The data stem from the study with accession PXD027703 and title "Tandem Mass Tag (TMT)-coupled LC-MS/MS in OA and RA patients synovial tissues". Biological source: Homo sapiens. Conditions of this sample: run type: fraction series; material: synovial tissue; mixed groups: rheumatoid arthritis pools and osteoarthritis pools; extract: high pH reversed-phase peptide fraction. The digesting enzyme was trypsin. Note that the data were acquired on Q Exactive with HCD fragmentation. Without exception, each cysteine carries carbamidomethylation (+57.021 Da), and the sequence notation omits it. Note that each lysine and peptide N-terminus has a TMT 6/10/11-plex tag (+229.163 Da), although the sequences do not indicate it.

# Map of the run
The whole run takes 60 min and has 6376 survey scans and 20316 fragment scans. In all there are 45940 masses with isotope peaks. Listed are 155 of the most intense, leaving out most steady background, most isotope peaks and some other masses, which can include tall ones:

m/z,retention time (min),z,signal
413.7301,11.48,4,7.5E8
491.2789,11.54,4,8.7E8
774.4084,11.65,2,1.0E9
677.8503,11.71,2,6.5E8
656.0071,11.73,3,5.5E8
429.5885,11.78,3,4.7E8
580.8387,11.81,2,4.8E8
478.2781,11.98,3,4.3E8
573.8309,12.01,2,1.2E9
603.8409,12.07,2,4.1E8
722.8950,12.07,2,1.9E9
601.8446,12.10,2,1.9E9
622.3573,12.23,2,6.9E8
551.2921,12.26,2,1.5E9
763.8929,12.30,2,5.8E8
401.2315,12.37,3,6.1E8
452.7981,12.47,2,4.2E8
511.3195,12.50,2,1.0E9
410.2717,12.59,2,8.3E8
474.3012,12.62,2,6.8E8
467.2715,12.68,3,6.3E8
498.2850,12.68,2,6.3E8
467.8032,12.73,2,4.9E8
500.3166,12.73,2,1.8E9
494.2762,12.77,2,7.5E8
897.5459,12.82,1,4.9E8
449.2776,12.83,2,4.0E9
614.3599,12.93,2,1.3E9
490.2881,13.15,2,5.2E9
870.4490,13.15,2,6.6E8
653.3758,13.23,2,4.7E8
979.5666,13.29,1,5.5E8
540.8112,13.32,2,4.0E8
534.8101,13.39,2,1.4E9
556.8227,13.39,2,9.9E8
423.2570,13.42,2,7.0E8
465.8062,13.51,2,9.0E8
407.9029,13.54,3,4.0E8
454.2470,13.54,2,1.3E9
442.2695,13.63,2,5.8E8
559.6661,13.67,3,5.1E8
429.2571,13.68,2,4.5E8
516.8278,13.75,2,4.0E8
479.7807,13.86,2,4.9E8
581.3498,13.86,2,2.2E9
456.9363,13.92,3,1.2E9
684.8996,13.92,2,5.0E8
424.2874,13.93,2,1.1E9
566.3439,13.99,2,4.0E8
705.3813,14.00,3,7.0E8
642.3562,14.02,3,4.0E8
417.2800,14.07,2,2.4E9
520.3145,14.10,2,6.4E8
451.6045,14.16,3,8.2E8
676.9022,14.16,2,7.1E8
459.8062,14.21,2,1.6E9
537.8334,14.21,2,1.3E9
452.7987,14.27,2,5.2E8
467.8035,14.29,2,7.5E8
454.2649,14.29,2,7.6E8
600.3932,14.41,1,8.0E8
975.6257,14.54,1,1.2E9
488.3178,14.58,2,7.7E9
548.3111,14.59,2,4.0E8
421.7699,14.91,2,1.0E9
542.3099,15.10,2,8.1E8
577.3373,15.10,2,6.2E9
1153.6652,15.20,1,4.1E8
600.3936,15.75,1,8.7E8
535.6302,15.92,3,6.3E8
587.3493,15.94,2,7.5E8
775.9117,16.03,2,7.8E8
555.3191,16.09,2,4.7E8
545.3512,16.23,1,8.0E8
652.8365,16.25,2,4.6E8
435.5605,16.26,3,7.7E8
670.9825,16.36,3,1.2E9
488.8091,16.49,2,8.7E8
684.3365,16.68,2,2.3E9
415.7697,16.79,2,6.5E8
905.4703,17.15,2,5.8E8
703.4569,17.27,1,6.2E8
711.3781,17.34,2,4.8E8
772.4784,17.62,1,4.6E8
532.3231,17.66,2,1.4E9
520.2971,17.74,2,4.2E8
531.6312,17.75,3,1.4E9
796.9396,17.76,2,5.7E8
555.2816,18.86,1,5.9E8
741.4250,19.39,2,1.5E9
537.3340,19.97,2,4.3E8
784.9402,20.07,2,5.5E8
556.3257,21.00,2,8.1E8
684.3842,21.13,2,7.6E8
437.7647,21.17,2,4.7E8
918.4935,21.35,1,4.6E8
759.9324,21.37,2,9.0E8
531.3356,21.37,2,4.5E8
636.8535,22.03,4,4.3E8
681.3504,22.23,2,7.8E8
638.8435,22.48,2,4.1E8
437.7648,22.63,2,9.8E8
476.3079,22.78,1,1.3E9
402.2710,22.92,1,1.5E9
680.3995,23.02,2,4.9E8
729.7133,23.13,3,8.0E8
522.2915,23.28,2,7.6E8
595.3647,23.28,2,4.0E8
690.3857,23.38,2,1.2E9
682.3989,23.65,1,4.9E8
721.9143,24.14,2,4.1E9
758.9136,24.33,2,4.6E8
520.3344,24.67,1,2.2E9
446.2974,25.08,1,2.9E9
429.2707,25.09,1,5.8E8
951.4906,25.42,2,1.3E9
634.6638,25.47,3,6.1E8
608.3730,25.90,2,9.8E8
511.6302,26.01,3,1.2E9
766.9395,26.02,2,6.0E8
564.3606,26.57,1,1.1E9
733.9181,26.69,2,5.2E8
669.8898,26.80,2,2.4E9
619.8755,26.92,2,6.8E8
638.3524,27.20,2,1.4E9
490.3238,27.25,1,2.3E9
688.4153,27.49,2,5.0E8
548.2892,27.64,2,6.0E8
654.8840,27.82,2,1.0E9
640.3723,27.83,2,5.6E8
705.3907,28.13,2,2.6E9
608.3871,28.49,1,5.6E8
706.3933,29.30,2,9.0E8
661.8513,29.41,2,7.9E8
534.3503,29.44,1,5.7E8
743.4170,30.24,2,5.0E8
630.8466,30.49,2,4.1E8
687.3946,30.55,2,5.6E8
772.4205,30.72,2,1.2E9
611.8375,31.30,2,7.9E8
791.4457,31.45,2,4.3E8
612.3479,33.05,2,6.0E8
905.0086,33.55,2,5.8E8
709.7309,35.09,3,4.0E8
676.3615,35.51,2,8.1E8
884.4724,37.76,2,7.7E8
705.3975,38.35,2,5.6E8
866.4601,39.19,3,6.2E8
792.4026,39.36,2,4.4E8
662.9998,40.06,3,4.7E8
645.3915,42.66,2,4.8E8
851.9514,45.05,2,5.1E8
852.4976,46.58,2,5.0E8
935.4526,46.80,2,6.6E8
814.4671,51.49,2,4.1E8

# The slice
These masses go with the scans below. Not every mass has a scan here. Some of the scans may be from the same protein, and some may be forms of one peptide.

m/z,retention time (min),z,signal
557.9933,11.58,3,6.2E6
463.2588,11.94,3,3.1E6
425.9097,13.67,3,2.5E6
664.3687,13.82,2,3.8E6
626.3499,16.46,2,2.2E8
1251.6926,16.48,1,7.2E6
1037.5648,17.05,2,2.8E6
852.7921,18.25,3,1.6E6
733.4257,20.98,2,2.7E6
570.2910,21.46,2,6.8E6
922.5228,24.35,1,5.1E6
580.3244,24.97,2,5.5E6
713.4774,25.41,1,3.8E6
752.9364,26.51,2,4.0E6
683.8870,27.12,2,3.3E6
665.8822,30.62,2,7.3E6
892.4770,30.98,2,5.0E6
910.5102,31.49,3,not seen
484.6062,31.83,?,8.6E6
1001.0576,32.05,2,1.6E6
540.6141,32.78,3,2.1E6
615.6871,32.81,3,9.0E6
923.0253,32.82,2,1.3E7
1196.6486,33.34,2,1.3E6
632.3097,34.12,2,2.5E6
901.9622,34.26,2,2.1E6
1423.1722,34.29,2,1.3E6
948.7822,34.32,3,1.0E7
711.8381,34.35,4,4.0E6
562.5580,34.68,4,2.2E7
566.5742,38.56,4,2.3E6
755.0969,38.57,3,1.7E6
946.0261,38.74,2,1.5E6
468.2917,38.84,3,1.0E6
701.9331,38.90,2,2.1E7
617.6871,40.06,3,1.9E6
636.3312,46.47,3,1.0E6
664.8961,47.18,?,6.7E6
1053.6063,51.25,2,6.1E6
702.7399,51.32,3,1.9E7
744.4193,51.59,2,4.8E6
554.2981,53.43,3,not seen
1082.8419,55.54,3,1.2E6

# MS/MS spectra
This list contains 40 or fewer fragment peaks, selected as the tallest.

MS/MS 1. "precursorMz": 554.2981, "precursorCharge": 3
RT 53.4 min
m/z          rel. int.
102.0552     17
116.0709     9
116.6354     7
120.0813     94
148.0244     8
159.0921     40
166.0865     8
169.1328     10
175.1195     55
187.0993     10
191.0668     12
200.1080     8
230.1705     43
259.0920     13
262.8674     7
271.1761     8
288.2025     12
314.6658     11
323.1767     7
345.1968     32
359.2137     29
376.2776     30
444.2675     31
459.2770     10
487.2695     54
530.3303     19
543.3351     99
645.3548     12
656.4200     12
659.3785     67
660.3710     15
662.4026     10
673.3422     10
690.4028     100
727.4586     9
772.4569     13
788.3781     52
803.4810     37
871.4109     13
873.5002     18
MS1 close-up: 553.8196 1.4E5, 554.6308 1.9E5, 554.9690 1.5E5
What each peak is: y5 = 659.3785, y1 = 175.1195, b2 = 487.2695, b4 = 788.3781, cleaved tag = 230.1705, immonium W = 159.0921, b1 = 359.2137, y4 = 530.3303, y7 = 873.5002, immonium E = 102.0552, b5-H2O = 871.4109, y6 = 772.4569, a3 = 645.3548, y2 = 288.2025, b3 = 673.3422, a2 = 459.2770, y2-NH3 = 271.1761
Best match: EQWDTIEELIR
ID confidence: confident, 99%

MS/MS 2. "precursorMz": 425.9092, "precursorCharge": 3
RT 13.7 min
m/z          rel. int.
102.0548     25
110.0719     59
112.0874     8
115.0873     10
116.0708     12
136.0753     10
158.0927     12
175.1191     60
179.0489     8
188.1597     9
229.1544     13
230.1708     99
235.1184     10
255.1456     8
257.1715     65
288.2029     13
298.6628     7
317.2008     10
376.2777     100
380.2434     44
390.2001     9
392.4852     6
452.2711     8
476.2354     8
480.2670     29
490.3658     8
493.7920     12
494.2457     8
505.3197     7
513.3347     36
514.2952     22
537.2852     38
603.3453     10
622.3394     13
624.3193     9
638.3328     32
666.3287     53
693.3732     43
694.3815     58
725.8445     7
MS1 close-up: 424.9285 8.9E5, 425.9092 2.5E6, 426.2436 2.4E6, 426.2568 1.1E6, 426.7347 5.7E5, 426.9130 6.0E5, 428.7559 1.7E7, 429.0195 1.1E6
What each peak is: y1 = 376.2777, cleaved tag = 230.1708, y2 2+ = 257.1715, immonium H = 110.0719, b4 = 666.3287, b3 = 537.2852, y2 = 513.3347, a4 = 638.3328, b2 = 480.2670, immonium E = 102.0548, immonium Y = 136.0753, b1 = 317.2008, int. PH = 235.1184, a2 = 452.2711
Best match: SYGEPHK
ID confidence: confident, 99%

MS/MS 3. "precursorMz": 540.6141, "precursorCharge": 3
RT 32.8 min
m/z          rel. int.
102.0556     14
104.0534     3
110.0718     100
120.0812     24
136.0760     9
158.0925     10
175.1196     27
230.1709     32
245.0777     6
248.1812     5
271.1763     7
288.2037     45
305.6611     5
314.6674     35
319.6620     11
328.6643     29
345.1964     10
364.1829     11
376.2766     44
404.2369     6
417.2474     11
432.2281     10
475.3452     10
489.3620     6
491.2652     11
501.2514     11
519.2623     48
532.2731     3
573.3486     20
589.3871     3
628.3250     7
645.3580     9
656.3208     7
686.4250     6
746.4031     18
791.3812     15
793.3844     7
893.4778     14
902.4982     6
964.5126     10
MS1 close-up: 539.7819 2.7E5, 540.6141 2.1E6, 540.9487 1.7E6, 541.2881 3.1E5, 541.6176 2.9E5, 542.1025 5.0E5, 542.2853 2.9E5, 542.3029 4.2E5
What each peak is: immonium H = 110.0718, b3 = 519.2623, y2 = 288.2037, y5-NH3 2+ = 314.6674, cleaved tag = 230.1709, b4 2+ = 328.6643, y1 = 175.1196, immonium F = 120.0812, y6 = 746.4031, y7 = 893.4778, immonium E = 102.0556, b5 2+ = 364.1829, a3 = 491.2652, y3 = 417.2474, b3-H2O = 501.2514, b4-H2O 2+ = 319.6620, y1-NH3 = 158.0925, b1 = 345.1964, y8 = 964.5126, b2 = 432.2281, y5 = 645.3580, y5-NH3 = 628.3250, y2-NH3 = 271.1763, b4 = 656.3208, int. DE = 245.0777, a2 = 404.2369, y4 = 532.2731
Best match: DSSHAFTLDELR
ID confidence: confident, 99%

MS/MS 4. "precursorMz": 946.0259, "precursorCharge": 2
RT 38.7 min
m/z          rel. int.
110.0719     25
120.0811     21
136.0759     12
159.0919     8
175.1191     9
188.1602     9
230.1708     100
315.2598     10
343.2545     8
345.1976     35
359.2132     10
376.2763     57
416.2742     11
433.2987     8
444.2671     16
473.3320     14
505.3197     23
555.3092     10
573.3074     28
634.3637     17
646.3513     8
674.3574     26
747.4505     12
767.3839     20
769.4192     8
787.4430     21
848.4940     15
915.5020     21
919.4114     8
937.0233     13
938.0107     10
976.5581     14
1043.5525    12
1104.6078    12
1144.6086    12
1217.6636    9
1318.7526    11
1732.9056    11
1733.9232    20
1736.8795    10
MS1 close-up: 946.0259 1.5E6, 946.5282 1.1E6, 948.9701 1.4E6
What each peak is: cleaved tag = 230.1708, y1 = 376.2763, b1 = 345.1976, b3 = 573.3074, b4 = 674.3574, y2 = 505.3197, b6 = 915.5020, b5 = 787.4430, y3 = 634.3637, b2 = 444.2671, y5 = 848.4940, y6 = 976.5581, parent-H2O 2+ = 937.0233, b8 = 1144.6086, y7 = 1104.6078, b7 = 1043.5525, y4 = 747.4505, a2 = 416.2742, y9 = 1318.7526
Best match: DVETLQQTIEEK
ID confidence: confident, 99%

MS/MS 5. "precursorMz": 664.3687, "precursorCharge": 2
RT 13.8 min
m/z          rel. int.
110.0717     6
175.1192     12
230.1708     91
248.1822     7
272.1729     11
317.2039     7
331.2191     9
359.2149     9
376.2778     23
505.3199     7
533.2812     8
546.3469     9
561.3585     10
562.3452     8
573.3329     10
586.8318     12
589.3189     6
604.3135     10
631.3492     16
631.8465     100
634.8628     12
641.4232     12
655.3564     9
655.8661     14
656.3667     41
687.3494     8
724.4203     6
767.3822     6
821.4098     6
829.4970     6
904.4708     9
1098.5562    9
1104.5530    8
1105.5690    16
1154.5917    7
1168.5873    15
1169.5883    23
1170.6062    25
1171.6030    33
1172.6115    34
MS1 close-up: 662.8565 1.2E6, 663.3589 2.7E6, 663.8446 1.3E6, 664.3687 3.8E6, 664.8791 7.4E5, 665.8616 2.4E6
What each peak is: cleaved tag = 230.1708, y1 = 376.2778, y3 = 561.3585, b4 = 604.3135, b3 = 533.2812, b1 = 317.2039, b5 = 767.3822, y4 = 724.4203
Best match: SSEAYGQK
ID confidence: leaning, 70%

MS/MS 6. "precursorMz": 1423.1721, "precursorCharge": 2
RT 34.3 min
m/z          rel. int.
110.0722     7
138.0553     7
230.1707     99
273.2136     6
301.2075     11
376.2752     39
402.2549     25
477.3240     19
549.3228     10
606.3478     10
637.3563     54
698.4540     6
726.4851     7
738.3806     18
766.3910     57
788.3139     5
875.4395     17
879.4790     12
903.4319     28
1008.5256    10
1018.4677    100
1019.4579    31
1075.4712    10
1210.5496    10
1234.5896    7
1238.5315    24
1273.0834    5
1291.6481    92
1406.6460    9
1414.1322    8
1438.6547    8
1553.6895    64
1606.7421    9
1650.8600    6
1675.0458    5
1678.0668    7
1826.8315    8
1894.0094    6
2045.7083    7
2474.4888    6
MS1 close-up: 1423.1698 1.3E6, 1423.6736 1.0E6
What each peak is: b7 = 1018.4677, cleaved tag = 230.1707, y9 = 1291.6481, b12 = 1553.6895, y4 = 766.3910, y3 = 637.3563, y1 = 376.2752, b6 = 903.4319, b2 = 402.2549, b9 = 1238.5315, y2 = 477.3240, a6 = 875.4395, y5 = 879.4790, b1 = 301.2075, b3 = 549.3228, y6 = 1008.5256, a9 = 1210.5496, b4 = 606.3478, b8 = 1075.4712, y10 = 1406.6460, b11 = 1438.6547, parent-NH3 2+ = 1414.1322, y14 = 1826.8315, immonium H = 110.0722, a1 = 273.2136
Best match: ATFGCHDGYSLDGPEEIECTK with an M+1 precursor
ID confidence: confident, 99%

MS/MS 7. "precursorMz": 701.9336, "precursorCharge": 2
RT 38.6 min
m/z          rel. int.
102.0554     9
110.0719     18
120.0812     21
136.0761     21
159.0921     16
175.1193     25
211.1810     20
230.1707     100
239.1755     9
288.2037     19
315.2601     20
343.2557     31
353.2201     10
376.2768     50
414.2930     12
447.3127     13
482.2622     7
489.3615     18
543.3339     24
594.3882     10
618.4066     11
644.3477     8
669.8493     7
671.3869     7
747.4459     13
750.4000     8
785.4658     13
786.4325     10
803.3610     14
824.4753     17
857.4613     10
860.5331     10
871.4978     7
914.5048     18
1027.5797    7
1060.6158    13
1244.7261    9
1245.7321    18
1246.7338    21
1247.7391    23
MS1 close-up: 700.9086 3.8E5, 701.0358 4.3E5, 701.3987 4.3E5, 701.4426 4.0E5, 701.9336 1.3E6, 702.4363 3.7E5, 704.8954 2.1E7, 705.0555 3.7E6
What each peak is: cleaved tag = 230.1707, y1 = 376.2768, b1 = 343.2557, b3 = 543.3339, a1 = 315.2601, b6 = 914.5048, y2 = 489.3615, b5 = 785.4658, y4 = 747.4459, y7 = 1060.6158, b2 = 414.2930, y3 = 618.4066, y5 = 860.5331, immonium E = 102.0554, b7 = 1027.5797
Best match: LAEIEEIK
ID confidence: confident, 99%

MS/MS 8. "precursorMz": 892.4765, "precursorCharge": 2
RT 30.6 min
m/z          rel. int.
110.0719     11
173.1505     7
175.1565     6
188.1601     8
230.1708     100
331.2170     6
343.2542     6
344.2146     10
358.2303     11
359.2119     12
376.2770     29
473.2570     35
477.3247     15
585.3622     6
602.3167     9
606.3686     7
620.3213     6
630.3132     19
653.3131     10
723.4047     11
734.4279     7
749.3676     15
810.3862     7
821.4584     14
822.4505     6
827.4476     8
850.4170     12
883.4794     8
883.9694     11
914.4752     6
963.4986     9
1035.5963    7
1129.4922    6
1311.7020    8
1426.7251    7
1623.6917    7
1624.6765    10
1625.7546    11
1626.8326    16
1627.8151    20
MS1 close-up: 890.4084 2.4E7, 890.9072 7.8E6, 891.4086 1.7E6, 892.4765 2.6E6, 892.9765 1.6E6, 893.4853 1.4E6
What each peak is: cleaved tag = 230.1708, b2 = 473.2570, y1 = 376.2770, y2 = 477.3247, b4 = 749.3676, y5 = 821.4584, b5 = 850.4170, b1 = 358.2303, parent-NH3 2+ = 883.9694, b6 = 963.4986, b3-H2O = 602.3167, y9 = 1311.7020, parent-H2O 2+ = 883.4794, y7 = 1035.5963, y10 = 1426.7251, y4 = 734.4279, y3 = 606.3686, b3 = 620.3213
Best match: QDFETLSQETK
ID confidence: confident, 99%

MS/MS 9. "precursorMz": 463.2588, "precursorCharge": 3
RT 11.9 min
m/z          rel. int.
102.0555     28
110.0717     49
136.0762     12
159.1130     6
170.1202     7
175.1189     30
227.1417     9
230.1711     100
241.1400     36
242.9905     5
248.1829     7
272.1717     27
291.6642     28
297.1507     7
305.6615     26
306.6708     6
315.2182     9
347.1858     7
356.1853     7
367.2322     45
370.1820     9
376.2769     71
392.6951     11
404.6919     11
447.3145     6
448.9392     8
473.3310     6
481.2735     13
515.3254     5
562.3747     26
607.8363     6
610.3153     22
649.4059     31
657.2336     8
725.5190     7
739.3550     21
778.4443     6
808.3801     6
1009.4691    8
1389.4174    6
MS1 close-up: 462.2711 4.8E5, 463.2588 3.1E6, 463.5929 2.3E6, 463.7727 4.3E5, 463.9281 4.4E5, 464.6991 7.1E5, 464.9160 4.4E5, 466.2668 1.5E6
What each peak is: cleaved tag = 230.1711, y1 = 376.2769, immonium H = 110.0717, b1 = 367.2322, b2 2+ = 241.1400, y4 = 649.4059, immonium E = 102.0555, y3 = 562.3747, b3 2+ = 305.6615, b3 = 610.3153, b4 = 739.3550, b2 = 481.2735, b5-H2O 2+ = 404.6919, b4 2+ = 370.1820, b3-NH3 2+ = 297.1507, y5 = 778.4443, b5-H2O = 808.3801
Best match: HNEESVSK
ID confidence: confident, 99%

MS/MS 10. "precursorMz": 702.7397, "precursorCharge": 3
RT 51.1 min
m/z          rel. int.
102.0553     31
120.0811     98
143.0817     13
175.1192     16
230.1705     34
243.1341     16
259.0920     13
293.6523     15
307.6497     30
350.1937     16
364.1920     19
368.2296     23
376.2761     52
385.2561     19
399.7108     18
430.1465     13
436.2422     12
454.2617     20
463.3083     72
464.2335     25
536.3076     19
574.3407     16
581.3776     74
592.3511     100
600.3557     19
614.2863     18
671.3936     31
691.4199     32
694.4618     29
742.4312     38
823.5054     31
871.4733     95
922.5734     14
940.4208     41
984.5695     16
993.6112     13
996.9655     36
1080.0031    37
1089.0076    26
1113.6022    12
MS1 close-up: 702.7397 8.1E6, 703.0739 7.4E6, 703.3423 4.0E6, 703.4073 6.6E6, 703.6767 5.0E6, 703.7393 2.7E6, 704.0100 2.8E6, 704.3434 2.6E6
What each peak is: b6 = 871.4733, y5 = 581.3776, b5 = 742.4312, cleaved tag = 230.1705, b4 = 671.3936, y7 = 823.5054, immonium E = 102.0553, y6 = 694.4618, y3-NH3 = 368.2296, y3 = 385.2561, b3 = 600.3557, y1 = 175.1192, y8 = 922.5734, y9 = 993.6112, b8 = 1113.6022
Best match: LQEAAELEAVELPVPIR
ID confidence: confident, 99%

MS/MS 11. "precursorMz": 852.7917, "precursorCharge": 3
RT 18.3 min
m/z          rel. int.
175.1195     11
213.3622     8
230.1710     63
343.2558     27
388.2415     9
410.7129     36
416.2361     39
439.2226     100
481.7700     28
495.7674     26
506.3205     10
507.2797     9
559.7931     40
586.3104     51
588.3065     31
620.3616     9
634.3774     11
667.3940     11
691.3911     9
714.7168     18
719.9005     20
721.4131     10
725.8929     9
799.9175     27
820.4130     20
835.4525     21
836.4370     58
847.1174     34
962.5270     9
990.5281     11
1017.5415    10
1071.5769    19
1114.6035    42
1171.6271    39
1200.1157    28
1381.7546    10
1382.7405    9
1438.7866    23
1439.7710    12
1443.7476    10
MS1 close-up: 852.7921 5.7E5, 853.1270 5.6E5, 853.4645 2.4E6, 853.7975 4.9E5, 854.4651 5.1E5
What each peak is: b7 2+ = 439.2226, cleaved tag = 230.1710, b4 = 586.3104, y8 = 1114.6035, b9 2+ = 559.7931, b2 = 416.2361, y9 = 1171.6271, b6 2+ = 410.7129, parent-NH3 3+ = 847.1174, b10 2+ = 588.3065, b8 2+ = 495.7674, y12 = 1438.7866, y12 2+ = 719.9005, b6 = 820.4130, b8 = 990.5281, y1 = 175.1195, y7 = 1017.5415, y11 = 1381.7546, y11 2+ = 691.3911, a2 = 388.2415, a8 = 962.5270
Best match: GEP[+15.9949]GPHGIQGPIGPP[+15.9949]GEEGKR
ID confidence: leaning, 70%

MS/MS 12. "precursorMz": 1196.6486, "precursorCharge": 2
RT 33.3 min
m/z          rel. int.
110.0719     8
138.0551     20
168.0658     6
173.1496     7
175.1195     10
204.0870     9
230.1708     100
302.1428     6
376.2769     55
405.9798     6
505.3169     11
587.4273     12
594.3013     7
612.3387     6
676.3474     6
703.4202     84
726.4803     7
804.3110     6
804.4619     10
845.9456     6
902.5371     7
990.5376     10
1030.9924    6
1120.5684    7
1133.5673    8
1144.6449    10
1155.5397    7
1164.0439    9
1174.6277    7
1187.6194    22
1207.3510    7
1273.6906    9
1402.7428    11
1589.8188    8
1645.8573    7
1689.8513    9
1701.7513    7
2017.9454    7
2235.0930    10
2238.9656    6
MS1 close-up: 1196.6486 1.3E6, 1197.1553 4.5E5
What each peak is: cleaved tag = 230.1708, y4 = 703.4202, y1 = 376.2769, parent-H2O 2+ = 1187.6194, b1 = 587.4273, b8 = 1402.7428, y2 = 505.3169, y5 = 804.4619, y6 = 990.5376, b6 = 1144.6449, b10 = 1689.8513, b7 = 1273.6906, b4 = 902.5371
Best match: KGEELEEEWTPTEK
ID confidence: confident, 99%

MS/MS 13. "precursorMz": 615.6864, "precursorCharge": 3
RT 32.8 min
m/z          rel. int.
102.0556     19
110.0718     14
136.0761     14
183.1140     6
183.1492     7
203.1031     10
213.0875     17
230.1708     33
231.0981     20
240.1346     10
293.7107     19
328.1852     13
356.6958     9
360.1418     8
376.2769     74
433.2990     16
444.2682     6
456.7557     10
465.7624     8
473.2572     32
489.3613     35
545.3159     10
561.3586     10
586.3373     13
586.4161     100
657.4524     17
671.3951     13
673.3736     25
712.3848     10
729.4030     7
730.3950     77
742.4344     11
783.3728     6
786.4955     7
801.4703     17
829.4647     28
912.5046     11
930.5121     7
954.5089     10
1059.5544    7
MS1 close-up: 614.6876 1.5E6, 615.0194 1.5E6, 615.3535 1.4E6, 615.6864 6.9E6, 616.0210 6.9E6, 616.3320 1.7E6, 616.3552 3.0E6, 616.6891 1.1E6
What each peak is: y3 = 586.4161, b6 = 730.3950, y1 = 376.2769, y2 = 489.3613, cleaved tag = 230.1708, b3 = 473.2572, b7 = 829.4647, b5 = 673.3736, int. TE = 231.0981, immonium E = 102.0556, y3 2+ = 293.7107, a7 = 801.4703, y4 = 657.4524, int. TE-H2O = 213.0875, b4 = 586.3373, b8-H2O = 912.5046, b6-H2O = 712.3848, int. TE-CO = 203.1031, int. TEE = 360.1418, b9 = 1059.5544, b8 = 930.5121, y5 = 786.4955
Best match: GADLSGVTEEAPLK
ID confidence: confident, 99%

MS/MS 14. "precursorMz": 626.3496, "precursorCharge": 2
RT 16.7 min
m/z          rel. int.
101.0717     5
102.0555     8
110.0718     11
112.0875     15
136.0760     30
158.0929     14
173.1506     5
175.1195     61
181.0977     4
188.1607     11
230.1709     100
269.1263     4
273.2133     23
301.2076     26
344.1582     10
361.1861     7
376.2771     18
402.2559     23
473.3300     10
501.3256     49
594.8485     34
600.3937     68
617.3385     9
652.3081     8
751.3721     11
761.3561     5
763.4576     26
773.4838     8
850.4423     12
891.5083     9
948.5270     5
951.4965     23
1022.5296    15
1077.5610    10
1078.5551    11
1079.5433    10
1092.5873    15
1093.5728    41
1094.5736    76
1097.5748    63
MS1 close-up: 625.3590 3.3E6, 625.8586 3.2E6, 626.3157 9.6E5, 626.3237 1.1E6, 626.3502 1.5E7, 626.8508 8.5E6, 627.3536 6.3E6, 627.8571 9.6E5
What each peak is: cleaved tag = 230.1709, b4 = 600.3937, y1 = 175.1195, b3 = 501.3256, immonium Y = 136.0760, b5 = 763.4576, b1 = 301.2076, a1 = 273.2133, y8 = 951.4965, b2 = 402.2559, immonium R-NH3 = 112.0875, y1-NH3 = 158.0929, y7 = 850.4423, y6 = 751.3721, y3-NH3 = 344.1582, a3 = 473.3300, parent-H2O 2+ = 617.3385, b6 = 891.5083, immonium E = 102.0555, y5 = 652.3081, y3 = 361.1861, immonium Q = 101.0717, b7 = 948.5270
Best match: ATVVYQGER
ID confidence: confident, 99%

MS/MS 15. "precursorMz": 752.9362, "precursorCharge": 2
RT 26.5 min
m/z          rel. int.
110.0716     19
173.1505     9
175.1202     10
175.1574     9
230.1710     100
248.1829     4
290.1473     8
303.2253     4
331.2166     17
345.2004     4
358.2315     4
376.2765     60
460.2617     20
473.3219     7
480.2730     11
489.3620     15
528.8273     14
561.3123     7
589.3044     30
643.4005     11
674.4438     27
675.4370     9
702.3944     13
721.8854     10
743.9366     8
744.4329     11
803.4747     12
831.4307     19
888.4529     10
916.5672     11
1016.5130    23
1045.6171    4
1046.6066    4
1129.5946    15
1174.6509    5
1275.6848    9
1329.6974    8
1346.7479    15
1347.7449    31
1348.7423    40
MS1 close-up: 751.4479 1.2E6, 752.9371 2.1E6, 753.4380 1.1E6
What each peak is: cleaved tag = 230.1710, y1 = 376.2765, b3 = 589.3044, y4 = 674.4438, b7 = 1016.5130, b2 = 460.2617, b5 = 831.4307, b1 = 331.2166, b8 = 1129.5946, y2 = 489.3620, b4 = 702.3944, y6 = 916.5672, parent-H2O 2+ isotope = 744.4329, b6 = 888.4529, parent-H2O 2+ = 743.9366, a3 = 561.3123, y8 = 1174.6509, y7 = 1045.6171, a1 = 303.2253
Best match: TEELEGQIK
ID confidence: confident, 99%

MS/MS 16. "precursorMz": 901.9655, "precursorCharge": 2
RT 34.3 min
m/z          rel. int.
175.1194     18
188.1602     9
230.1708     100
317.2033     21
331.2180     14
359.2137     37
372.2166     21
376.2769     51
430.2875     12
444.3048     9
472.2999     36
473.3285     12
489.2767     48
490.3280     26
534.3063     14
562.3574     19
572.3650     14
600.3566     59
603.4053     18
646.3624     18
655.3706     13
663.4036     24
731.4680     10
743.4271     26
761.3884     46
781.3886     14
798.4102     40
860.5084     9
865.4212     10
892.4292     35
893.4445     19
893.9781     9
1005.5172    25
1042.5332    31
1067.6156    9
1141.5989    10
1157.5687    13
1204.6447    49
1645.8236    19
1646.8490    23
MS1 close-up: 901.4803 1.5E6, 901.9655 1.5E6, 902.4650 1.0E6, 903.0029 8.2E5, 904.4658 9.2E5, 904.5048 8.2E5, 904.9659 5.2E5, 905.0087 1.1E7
What each peak is: cleaved tag = 230.1708, y4 = 489.2767, b5 = 761.3884, y7 = 798.4102, b6 = 892.4292, y9 = 1042.5332, b7 = 1005.5172, b1 = 317.2033, parent-NH3 2+ = 893.4445, b4 = 646.3624, y1 = 175.1194, y7-NH3 = 781.3886, y10 = 1157.5687, b2 = 430.2875
Best match: SITDDMIPPDSNIR
ID confidence: confident, 99%

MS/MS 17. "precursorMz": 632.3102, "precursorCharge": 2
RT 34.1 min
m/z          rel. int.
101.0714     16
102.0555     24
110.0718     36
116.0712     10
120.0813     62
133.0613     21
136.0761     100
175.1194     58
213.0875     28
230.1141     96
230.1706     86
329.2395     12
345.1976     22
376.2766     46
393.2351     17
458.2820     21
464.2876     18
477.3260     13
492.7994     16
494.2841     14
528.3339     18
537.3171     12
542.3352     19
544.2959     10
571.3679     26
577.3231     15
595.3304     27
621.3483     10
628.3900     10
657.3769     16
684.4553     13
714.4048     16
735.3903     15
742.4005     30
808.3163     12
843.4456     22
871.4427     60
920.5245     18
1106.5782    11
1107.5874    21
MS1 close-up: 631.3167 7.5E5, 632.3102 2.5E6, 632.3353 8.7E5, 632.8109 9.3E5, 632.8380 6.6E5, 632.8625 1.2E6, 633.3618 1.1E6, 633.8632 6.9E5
What each peak is: immonium Y = 136.0761, y2 = 230.1141, cleaved tag = 230.1706, immonium F = 120.0813, b5 = 871.4427, b4 = 742.4005, y2-NH3 = 213.0875, b3 = 595.3304, immonium E = 102.0555, a5 = 843.4456, y1 = 133.0613, b1 = 393.2351, a4 = 714.4048, b3-H2O = 577.3231, b2 = 494.2841
Best match: YTTFEYPN
ID confidence: confident, 99%

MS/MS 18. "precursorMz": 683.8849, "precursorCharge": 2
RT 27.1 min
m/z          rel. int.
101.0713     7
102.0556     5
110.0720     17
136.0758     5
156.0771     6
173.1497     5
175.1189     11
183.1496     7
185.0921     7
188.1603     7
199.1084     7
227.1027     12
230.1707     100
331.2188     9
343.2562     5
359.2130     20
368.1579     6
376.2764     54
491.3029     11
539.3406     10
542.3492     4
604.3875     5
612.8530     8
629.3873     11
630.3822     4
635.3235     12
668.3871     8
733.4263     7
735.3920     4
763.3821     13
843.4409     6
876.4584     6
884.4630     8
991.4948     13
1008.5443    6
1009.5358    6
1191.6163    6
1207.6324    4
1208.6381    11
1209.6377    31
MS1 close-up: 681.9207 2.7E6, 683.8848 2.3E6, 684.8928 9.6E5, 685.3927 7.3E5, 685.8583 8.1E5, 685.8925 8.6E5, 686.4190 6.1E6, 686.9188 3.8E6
What each peak is: cleaved tag = 230.1707, y1 = 376.2764, b1 = 359.2130, b4 = 763.3821, b6 = 991.4948, b3 = 635.3235, y2 = 491.3029, a1 = 331.2188, immonium Q = 101.0713, b5 = 876.4584, y3 = 604.3875, immonium E = 102.0556, a4 = 735.3920
Best match: EFEQIDK
ID confidence: confident, 99%

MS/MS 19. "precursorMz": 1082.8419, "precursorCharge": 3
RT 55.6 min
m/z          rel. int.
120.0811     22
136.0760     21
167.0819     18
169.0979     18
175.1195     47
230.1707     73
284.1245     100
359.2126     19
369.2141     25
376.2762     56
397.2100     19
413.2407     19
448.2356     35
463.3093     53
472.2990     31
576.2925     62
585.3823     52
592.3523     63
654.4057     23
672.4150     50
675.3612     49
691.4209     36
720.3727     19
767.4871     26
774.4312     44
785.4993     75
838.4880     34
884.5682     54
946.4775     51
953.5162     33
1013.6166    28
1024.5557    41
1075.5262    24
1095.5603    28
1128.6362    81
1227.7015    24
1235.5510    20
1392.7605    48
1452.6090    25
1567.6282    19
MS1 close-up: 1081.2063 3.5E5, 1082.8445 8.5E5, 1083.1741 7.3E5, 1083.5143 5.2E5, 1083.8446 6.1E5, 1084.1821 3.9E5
What each peak is: b8 = 1128.6362, b5 = 785.4993, cleaved tag = 230.1707, y4 = 576.2925, b6 = 884.5682, b3 = 585.3823, y8 = 946.4775, b4 = 672.4150, y5 = 675.3612, y1 = 175.1195, y6 = 774.4312, y3 = 448.2356, b2 = 472.2990, b7 = 1013.6166, b5-H2O = 767.4871, y12 = 1452.6090, b9 = 1227.7015, y9 = 1075.5262, b4-H2O = 654.4057, immonium Y = 136.0760, y10 = 1235.5510, y13 = 1567.6282, b1 = 359.2126
Best match: ELISLVEDVSSNYDGCCEGDVVQCIR with an M+1 precursor
ID confidence: confident, 98%

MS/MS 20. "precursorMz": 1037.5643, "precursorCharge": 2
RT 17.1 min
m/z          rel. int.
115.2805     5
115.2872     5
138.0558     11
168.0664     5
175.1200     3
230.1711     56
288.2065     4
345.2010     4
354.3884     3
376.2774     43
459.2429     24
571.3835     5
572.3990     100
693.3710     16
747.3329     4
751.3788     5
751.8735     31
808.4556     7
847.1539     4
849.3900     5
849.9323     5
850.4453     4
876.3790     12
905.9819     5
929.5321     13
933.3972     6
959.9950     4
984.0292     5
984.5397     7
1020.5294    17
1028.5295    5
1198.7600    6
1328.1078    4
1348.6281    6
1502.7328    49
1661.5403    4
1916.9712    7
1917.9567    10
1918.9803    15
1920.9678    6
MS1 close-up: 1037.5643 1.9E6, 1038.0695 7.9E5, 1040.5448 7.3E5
What each peak is: y3 = 572.3990, cleaved tag = 230.1711, b10 = 1502.7328, y1 = 376.2774, b10 2+ = 751.8735, b3 = 459.2429, b6 = 876.3790, y10 2+ = 808.4556, b7 = 933.3972, y7 = 1198.7600, b12 2+ = 849.9323, b5 = 747.3329
Best match: GGDCQEGPKDPVK
ID confidence: confident, 98%

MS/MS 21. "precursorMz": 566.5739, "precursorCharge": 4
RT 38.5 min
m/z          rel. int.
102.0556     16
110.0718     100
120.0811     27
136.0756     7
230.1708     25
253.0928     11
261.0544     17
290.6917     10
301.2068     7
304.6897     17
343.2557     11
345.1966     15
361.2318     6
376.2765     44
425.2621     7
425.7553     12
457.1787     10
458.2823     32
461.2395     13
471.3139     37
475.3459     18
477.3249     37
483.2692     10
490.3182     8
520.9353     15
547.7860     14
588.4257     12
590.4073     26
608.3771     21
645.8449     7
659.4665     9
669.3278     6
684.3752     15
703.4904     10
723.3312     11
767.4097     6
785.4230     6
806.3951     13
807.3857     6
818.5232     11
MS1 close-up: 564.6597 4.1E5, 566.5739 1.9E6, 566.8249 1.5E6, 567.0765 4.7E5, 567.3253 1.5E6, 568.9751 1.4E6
What each peak is: immonium H = 110.0718, y1 = 376.2765, b2 = 471.3139, y2 = 477.3249, y3 = 590.4073, cleaved tag = 230.1708, b3 = 608.3771, b3 2+ = 304.6897, immonium E = 102.0556, b11 3+ = 520.9353, b7 2+ = 547.7860, b5 2+ = 425.7553, int. HD = 253.0928, y5 = 818.5232, b1 = 343.2557, b6 2+ = 483.2692, y4 = 703.4904, b9-H2O 2+ = 645.8449, b4 2+ = 361.2318
Best match: LQHLEN[+0.9840]ELTHDIITK
ID confidence: confident, 98%

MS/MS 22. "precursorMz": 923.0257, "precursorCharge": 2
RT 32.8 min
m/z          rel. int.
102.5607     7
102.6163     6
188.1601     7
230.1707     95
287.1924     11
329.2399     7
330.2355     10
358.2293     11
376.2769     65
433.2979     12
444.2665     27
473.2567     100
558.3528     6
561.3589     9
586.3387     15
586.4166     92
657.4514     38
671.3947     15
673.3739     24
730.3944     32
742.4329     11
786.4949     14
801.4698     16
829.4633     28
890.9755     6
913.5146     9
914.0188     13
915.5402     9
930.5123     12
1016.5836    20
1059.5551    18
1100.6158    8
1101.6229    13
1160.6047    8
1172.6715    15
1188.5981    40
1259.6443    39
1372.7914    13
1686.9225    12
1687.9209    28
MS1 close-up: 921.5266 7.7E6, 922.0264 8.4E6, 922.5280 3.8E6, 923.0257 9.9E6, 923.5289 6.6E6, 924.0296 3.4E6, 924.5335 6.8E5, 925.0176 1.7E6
Same neutral mass as scan 13, in a different charge state and at about the same time. Shared peaks include scan 13's b6, b7, b8, b9, y1, y3, y4 and y5.
What each peak is: b3 = 473.2567, cleaved tag = 230.1707, y3 = 586.4166, y1 = 376.2769, b10 = 1188.5981, b11 = 1259.6443, y4 = 657.4514, b6 = 730.3944, b7 = 829.4633, b5 = 673.3739, y7 = 1016.5836, b9 = 1059.5551, a7 = 801.4698, b4 = 586.3387, y9 = 1172.6715, y5 = 786.4949, y11 = 1372.7914, parent-H2O 2+ = 914.0188, b8 = 930.5123, b1 = 287.1924, b2 = 358.2293, a2 = 330.2355, y6 = 915.5402, a10 = 1160.6047
Best match: GADLSGVTEEAPLK
ID confidence: confident, 99%

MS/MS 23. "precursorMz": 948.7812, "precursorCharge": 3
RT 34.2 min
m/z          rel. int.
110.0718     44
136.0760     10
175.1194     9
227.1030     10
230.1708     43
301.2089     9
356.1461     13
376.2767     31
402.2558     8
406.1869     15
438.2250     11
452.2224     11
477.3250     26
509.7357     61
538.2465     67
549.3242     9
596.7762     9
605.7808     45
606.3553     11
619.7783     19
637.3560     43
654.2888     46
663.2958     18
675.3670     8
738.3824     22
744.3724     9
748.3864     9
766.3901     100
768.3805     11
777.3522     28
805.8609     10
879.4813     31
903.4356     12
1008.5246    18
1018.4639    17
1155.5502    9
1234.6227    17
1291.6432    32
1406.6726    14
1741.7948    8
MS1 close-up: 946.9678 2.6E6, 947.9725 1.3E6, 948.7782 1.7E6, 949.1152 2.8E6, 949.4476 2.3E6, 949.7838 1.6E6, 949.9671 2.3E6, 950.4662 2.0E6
What each peak is: b8 2+ = 538.2465, b7 2+ = 509.7357, b10-H2O 2+ = 654.2888, immonium H = 110.0718, cleaved tag = 230.1708, y3 = 637.3560, y9 = 1291.6432, y1 = 376.2767, y5 = 879.4813, b12 2+ = 777.3522, y2 = 477.3250, b9 2+ = 619.7783, y6 = 1008.5246, b10 2+ = 663.2958, y8 = 1234.6227, b7 = 1018.4639, y10 = 1406.6726, int. PEE = 356.1461, b6 = 903.4356, b6 2+ = 452.2224, immonium Y = 136.0760, b13 2+ = 805.8609, int. PE = 227.1030, b1 = 301.2089, y4-H2O = 748.3864, b3 = 549.3242, b2 = 402.2558
Best match: ATFGCHDGYSLDGPEEIECTK
ID confidence: confident, 99%

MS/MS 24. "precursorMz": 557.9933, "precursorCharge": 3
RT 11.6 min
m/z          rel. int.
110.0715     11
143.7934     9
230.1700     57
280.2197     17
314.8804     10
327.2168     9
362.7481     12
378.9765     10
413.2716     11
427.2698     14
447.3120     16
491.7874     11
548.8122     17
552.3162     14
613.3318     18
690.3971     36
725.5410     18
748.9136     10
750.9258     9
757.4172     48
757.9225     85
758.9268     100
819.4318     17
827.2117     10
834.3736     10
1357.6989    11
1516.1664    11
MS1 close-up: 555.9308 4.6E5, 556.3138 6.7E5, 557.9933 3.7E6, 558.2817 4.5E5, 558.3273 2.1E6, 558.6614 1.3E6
What each peak is: cleaved tag = 230.1700, y4 = 690.3971, b6 2+ = 613.3318, y5 = 819.4318, b5 2+ = 548.8122, y2 = 447.3120, b3 2+ = 427.2698, parent-NH3 3+ = 552.3162, b2 2+ = 362.7481, immonium H = 110.0715, b4 2+ = 491.7874
Best match: KHEENEAK
ID confidence: confident, 99%

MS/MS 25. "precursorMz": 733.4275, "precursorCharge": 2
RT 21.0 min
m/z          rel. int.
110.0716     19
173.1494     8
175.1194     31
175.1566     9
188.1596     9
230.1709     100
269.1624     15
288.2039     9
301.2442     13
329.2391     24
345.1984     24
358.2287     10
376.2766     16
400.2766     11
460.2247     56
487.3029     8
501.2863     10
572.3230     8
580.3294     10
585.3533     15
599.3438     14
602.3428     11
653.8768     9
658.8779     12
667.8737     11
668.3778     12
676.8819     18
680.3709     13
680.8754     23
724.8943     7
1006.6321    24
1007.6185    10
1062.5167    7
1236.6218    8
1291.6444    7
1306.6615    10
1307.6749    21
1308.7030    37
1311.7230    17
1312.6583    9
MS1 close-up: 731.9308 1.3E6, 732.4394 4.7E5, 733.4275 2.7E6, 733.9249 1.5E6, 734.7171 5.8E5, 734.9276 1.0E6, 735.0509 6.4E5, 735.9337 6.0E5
What each peak is: cleaved tag = 230.1709, y1 = 175.1194, immonium H = 110.0716, b1 = 358.2287, y2 = 288.2039, parent-NH3 2+ = 724.8943
Best match: QHALLQEELR
ID confidence: tentative, 60%
Not ruled out: DDLTIM[+15.9949]KR (doubtful, 5%)

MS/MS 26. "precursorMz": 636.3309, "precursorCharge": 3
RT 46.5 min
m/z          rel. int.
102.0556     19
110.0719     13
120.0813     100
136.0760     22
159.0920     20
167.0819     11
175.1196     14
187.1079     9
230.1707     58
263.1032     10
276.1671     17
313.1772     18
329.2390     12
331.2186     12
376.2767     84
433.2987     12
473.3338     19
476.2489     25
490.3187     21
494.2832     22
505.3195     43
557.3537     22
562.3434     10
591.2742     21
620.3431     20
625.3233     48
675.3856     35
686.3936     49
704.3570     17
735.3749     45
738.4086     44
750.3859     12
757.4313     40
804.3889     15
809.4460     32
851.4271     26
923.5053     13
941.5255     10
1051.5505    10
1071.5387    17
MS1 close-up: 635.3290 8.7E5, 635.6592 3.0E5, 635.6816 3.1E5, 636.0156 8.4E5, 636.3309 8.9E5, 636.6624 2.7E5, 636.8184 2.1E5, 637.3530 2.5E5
What each peak is: no ion series assigned
Best match: unknown
Part of the spectrum fits: VVEEAPSIFLDAETR [z=3] - y1 = 175.1196, y2 = 276.1671, y4 = 476.2489, b3 = 557.3537, y5 = 591.2742, b4 = 686.3936, y6 = 704.3570, b5 = 757.4313, y7 = 851.4271

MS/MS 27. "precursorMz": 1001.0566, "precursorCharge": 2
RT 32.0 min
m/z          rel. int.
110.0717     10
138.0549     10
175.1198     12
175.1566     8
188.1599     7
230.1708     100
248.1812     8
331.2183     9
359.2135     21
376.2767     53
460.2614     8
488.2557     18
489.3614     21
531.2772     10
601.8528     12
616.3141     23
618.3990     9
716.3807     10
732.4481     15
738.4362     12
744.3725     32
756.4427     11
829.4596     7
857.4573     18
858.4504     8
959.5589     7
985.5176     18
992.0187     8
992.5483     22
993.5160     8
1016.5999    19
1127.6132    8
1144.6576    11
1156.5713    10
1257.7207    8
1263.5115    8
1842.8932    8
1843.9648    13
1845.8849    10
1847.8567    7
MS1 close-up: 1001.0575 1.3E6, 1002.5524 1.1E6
What each peak is: cleaved tag = 230.1708, y1 = 376.2767, b4 = 744.3725, b3 = 616.3141, parent-NH3 2+ = 992.5483, y2 = 489.3614, b1 = 359.2135, y7 = 1016.5999, b5 = 857.4573, b2 = 488.2557, b6 = 985.5176, y4 = 732.4481, y8 = 1144.6576, a4 = 716.3807, b8 = 1156.5713, a1 = 331.2183, y3 = 618.3990, a2 = 460.2614, y8-NH3 = 1127.6132, y9 = 1257.7207, a5 = 829.4596, y6 = 959.5589
Best match: EEQQLQGNINELK
ID confidence: confident, 99%

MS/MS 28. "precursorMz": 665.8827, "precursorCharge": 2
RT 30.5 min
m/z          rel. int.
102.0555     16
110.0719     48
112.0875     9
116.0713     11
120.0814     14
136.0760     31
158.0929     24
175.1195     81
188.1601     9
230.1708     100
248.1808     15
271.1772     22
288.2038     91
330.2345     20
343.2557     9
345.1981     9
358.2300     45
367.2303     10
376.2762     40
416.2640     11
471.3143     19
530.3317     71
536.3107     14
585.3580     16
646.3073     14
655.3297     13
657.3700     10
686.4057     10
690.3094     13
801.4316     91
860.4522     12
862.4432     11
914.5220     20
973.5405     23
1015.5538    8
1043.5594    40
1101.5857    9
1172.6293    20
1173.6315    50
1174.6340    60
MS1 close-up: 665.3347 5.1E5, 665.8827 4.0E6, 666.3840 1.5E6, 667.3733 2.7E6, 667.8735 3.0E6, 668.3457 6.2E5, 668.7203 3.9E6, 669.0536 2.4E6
What each peak is: cleaved tag = 230.1708, b5 = 801.4316, y2 = 288.2038, y1 = 175.1195, y4 = 530.3317, b1 = 358.2300, b7 = 1043.5594, y1-NH3 = 158.0929, y8 = 973.5405, y2-NH3 = 271.1772, a1 = 330.2345, b6 = 914.5220, b2 = 471.3143, immonium E = 102.0555, b3 = 585.3580, y7 = 860.4522, b4 = 686.4057, parent-NH3 2+ = 657.3700, immonium R-NH3 = 112.0875
Best match: QLNTDLELR
ID confidence: confident, 99%

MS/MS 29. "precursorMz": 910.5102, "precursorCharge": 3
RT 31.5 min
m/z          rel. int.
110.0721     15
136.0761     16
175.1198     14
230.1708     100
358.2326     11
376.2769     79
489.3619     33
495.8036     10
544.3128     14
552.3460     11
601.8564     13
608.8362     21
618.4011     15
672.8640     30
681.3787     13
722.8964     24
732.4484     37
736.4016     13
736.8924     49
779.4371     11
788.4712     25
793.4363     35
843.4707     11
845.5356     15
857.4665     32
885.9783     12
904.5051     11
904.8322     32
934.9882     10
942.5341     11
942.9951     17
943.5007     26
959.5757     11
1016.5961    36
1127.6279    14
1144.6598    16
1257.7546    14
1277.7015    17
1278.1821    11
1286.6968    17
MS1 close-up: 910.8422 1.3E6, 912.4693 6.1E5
Relative to scan 27, this peptide measures about 728.41 Da heavier. Recurring here: scan 27's y1, y2, y3, y4, y6, y7 and y8.
What each peak is: cleaved tag = 230.1708, y1 = 376.2769, b8 2+ = 736.8924, y4 = 732.4484, y7 = 1016.5961, b9 2+ = 793.4363, y2 = 489.3619, b10 2+ = 857.4665, parent-NH3 3+ = 904.8322, b7 2+ = 672.8640, b12 2+ isotope = 943.5007, b6 2+ = 608.8362, b12 2+ = 942.9951, y8 = 1144.6598, y3 = 618.4011, y5 = 845.5356, b5 2+ = 544.3128, y8-NH3 = 1127.6279, y9 = 1257.7546, b11 2+ = 885.9783, parent-H2O 3+ = 904.5051, b1 = 358.2326, y6 = 959.5757
Best match: QNEKEEQQLQGNINELK
ID confidence: confident, 99%

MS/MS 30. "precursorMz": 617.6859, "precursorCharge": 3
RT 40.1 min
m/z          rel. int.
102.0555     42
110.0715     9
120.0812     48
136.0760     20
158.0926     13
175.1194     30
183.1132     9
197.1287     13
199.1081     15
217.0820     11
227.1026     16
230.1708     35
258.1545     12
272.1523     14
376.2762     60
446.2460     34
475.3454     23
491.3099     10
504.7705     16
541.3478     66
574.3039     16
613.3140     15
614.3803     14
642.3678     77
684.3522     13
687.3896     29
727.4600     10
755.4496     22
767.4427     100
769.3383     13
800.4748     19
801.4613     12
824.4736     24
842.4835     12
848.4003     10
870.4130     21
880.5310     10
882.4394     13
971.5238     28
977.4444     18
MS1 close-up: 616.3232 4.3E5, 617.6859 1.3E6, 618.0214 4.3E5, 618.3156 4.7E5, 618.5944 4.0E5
What each peak is: y7 = 767.4427, b4 = 642.3678, y5 = 541.3478, immonium E = 102.0555, cleaved tag = 230.1708, b2 = 446.2460, y1 = 175.1194, b7 = 971.5238, b6-H2O = 824.4736, b5 = 755.4496, int. PE = 227.1026, int. TP = 199.1081, y1-NH3 = 158.0926, int. PV = 197.1287, b6 = 842.4835, int. SE = 217.0820, a5 = 727.4600, y8 = 880.5310
Best match: DTPVLSELPEPVVAR
ID confidence: confident, 99%

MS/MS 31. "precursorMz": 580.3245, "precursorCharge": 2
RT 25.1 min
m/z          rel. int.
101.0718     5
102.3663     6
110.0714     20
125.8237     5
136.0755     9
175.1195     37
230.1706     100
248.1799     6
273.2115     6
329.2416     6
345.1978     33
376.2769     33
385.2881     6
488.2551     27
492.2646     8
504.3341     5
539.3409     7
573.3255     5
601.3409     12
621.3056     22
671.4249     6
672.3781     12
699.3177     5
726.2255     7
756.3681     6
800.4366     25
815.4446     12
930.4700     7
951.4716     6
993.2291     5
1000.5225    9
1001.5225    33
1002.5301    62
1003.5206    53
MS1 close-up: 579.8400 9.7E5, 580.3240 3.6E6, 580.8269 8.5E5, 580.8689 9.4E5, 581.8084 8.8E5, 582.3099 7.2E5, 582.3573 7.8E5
What each peak is: no ion series assigned
Best match: unidentified

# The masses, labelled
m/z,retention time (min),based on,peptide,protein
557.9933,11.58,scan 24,KHEENEAK,EEA1
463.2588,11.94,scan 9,HNEESVSK,EEA1
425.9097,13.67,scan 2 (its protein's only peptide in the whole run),SYGEPHK,SEC24B (rests on one peptide)
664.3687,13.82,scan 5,SSEAYGQK (uncertain),"MELTF, if the peptide is right"
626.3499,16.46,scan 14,ATVVYQGER,APOH
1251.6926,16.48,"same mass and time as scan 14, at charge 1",ATVVYQGER,APOH
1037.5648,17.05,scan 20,GGDCQEGPKDPVK,EMILIN2
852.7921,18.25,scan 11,GEP[+15.9949]GPHGIQGPIGPP[+15.9949]GEEGKR (uncertain),"COL5A2, if the peptide is right"
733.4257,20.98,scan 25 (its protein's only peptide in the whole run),QHALLQEELR (uncertain),"ARHGEF2, if the peptide is right (rests on one peptide)"
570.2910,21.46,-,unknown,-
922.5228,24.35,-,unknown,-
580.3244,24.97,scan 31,unknown,-
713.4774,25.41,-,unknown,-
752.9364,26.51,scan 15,TEELEGQIK,EEA1
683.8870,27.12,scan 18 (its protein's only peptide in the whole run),EFEQIDK,PTPN1 (rests on one peptide)
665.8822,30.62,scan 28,QLNTDLELR,EEA1
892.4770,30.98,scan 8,QDFETLSQETK,EEA1
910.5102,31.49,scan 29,QNEKEEQQLQGNINELK,EEA1
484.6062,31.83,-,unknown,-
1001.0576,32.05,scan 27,EEQQLQGNINELK,EEA1
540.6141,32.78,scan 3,DSSHAFTLDELR,MELTF
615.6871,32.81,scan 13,GADLSGVTEEAPLK,SERPINA1
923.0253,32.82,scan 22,GADLSGVTEEAPLK,SERPINA1
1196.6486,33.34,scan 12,KGEELEEEWTPTEK,AEBP1
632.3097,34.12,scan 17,YTTFEYPN,APOH
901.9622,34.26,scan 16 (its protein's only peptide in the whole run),SITDDMIPPDSNIR,LBP (rests on one peptide)
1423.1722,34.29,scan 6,ATFGCHDGYSLDGPEEIECTK with an M+1 precursor,APOH
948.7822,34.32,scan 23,ATFGCHDGYSLDGPEEIECTK,APOH
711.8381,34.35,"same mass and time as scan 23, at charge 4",ATFGCHDGYSLDGPEEIECTK,APOH
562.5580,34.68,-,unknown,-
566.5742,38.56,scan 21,LQHLEN[+0.9840]ELTHDIITK,SERPINA1
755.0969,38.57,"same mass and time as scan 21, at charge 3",LQHLEN[+0.9840]ELTHDIITK,SERPINA1
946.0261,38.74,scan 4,DVETLQQTIEEK,GOLGB1
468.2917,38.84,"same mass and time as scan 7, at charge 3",LAEIEEIK,EEA1
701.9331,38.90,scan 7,LAEIEEIK,EEA1
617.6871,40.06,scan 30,DTPVLSELPEPVVAR,AEBP1
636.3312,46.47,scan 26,unknown,-
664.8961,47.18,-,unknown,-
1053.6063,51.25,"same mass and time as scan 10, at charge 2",LQEAAELEAVELPVPIR,SLC4A1
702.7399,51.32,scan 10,LQEAAELEAVELPVPIR,SLC4A1
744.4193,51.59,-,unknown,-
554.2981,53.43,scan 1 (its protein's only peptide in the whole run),EQWDTIEELIR,DECR1 (rests on one peptide)
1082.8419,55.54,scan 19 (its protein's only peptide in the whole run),ELISLVEDVSSNYDGCCEGDVVQCIR with an M+1 precursor,AFM (rests on one peptide)

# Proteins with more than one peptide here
- Scans 6, 14, 17 and 23: 3 peptides of Beta-2-glycoprotein 1 (APOH, P02749). These scans cover residues 97-104, 230-250 and 271-279 of its 345 residues.
- Scans 7, 8, 9, 15, 24, 27, 28 and 29: 8 peptides of Early endosome antigen 1 (EEA1, Q15075). These scans cover residues 325-332, 725-733, 758-766, 814-824, 949-965, 1126-1133 and 1231-1238 of its 1411 residues.
- Scans 12 and 30: 2 peptides of Adipocyte enhancer-binding protein 1 (AEBP1, Q8IUX7). These scans cover residues 369-382 and 504-518 of its 1158 residues.
- Scans 13, 21 and 22: 2 peptides of Alpha-1-antitrypsin (SERPINA1, P01009). These scans cover residues 284-298 and 339-352 of its 418 residues.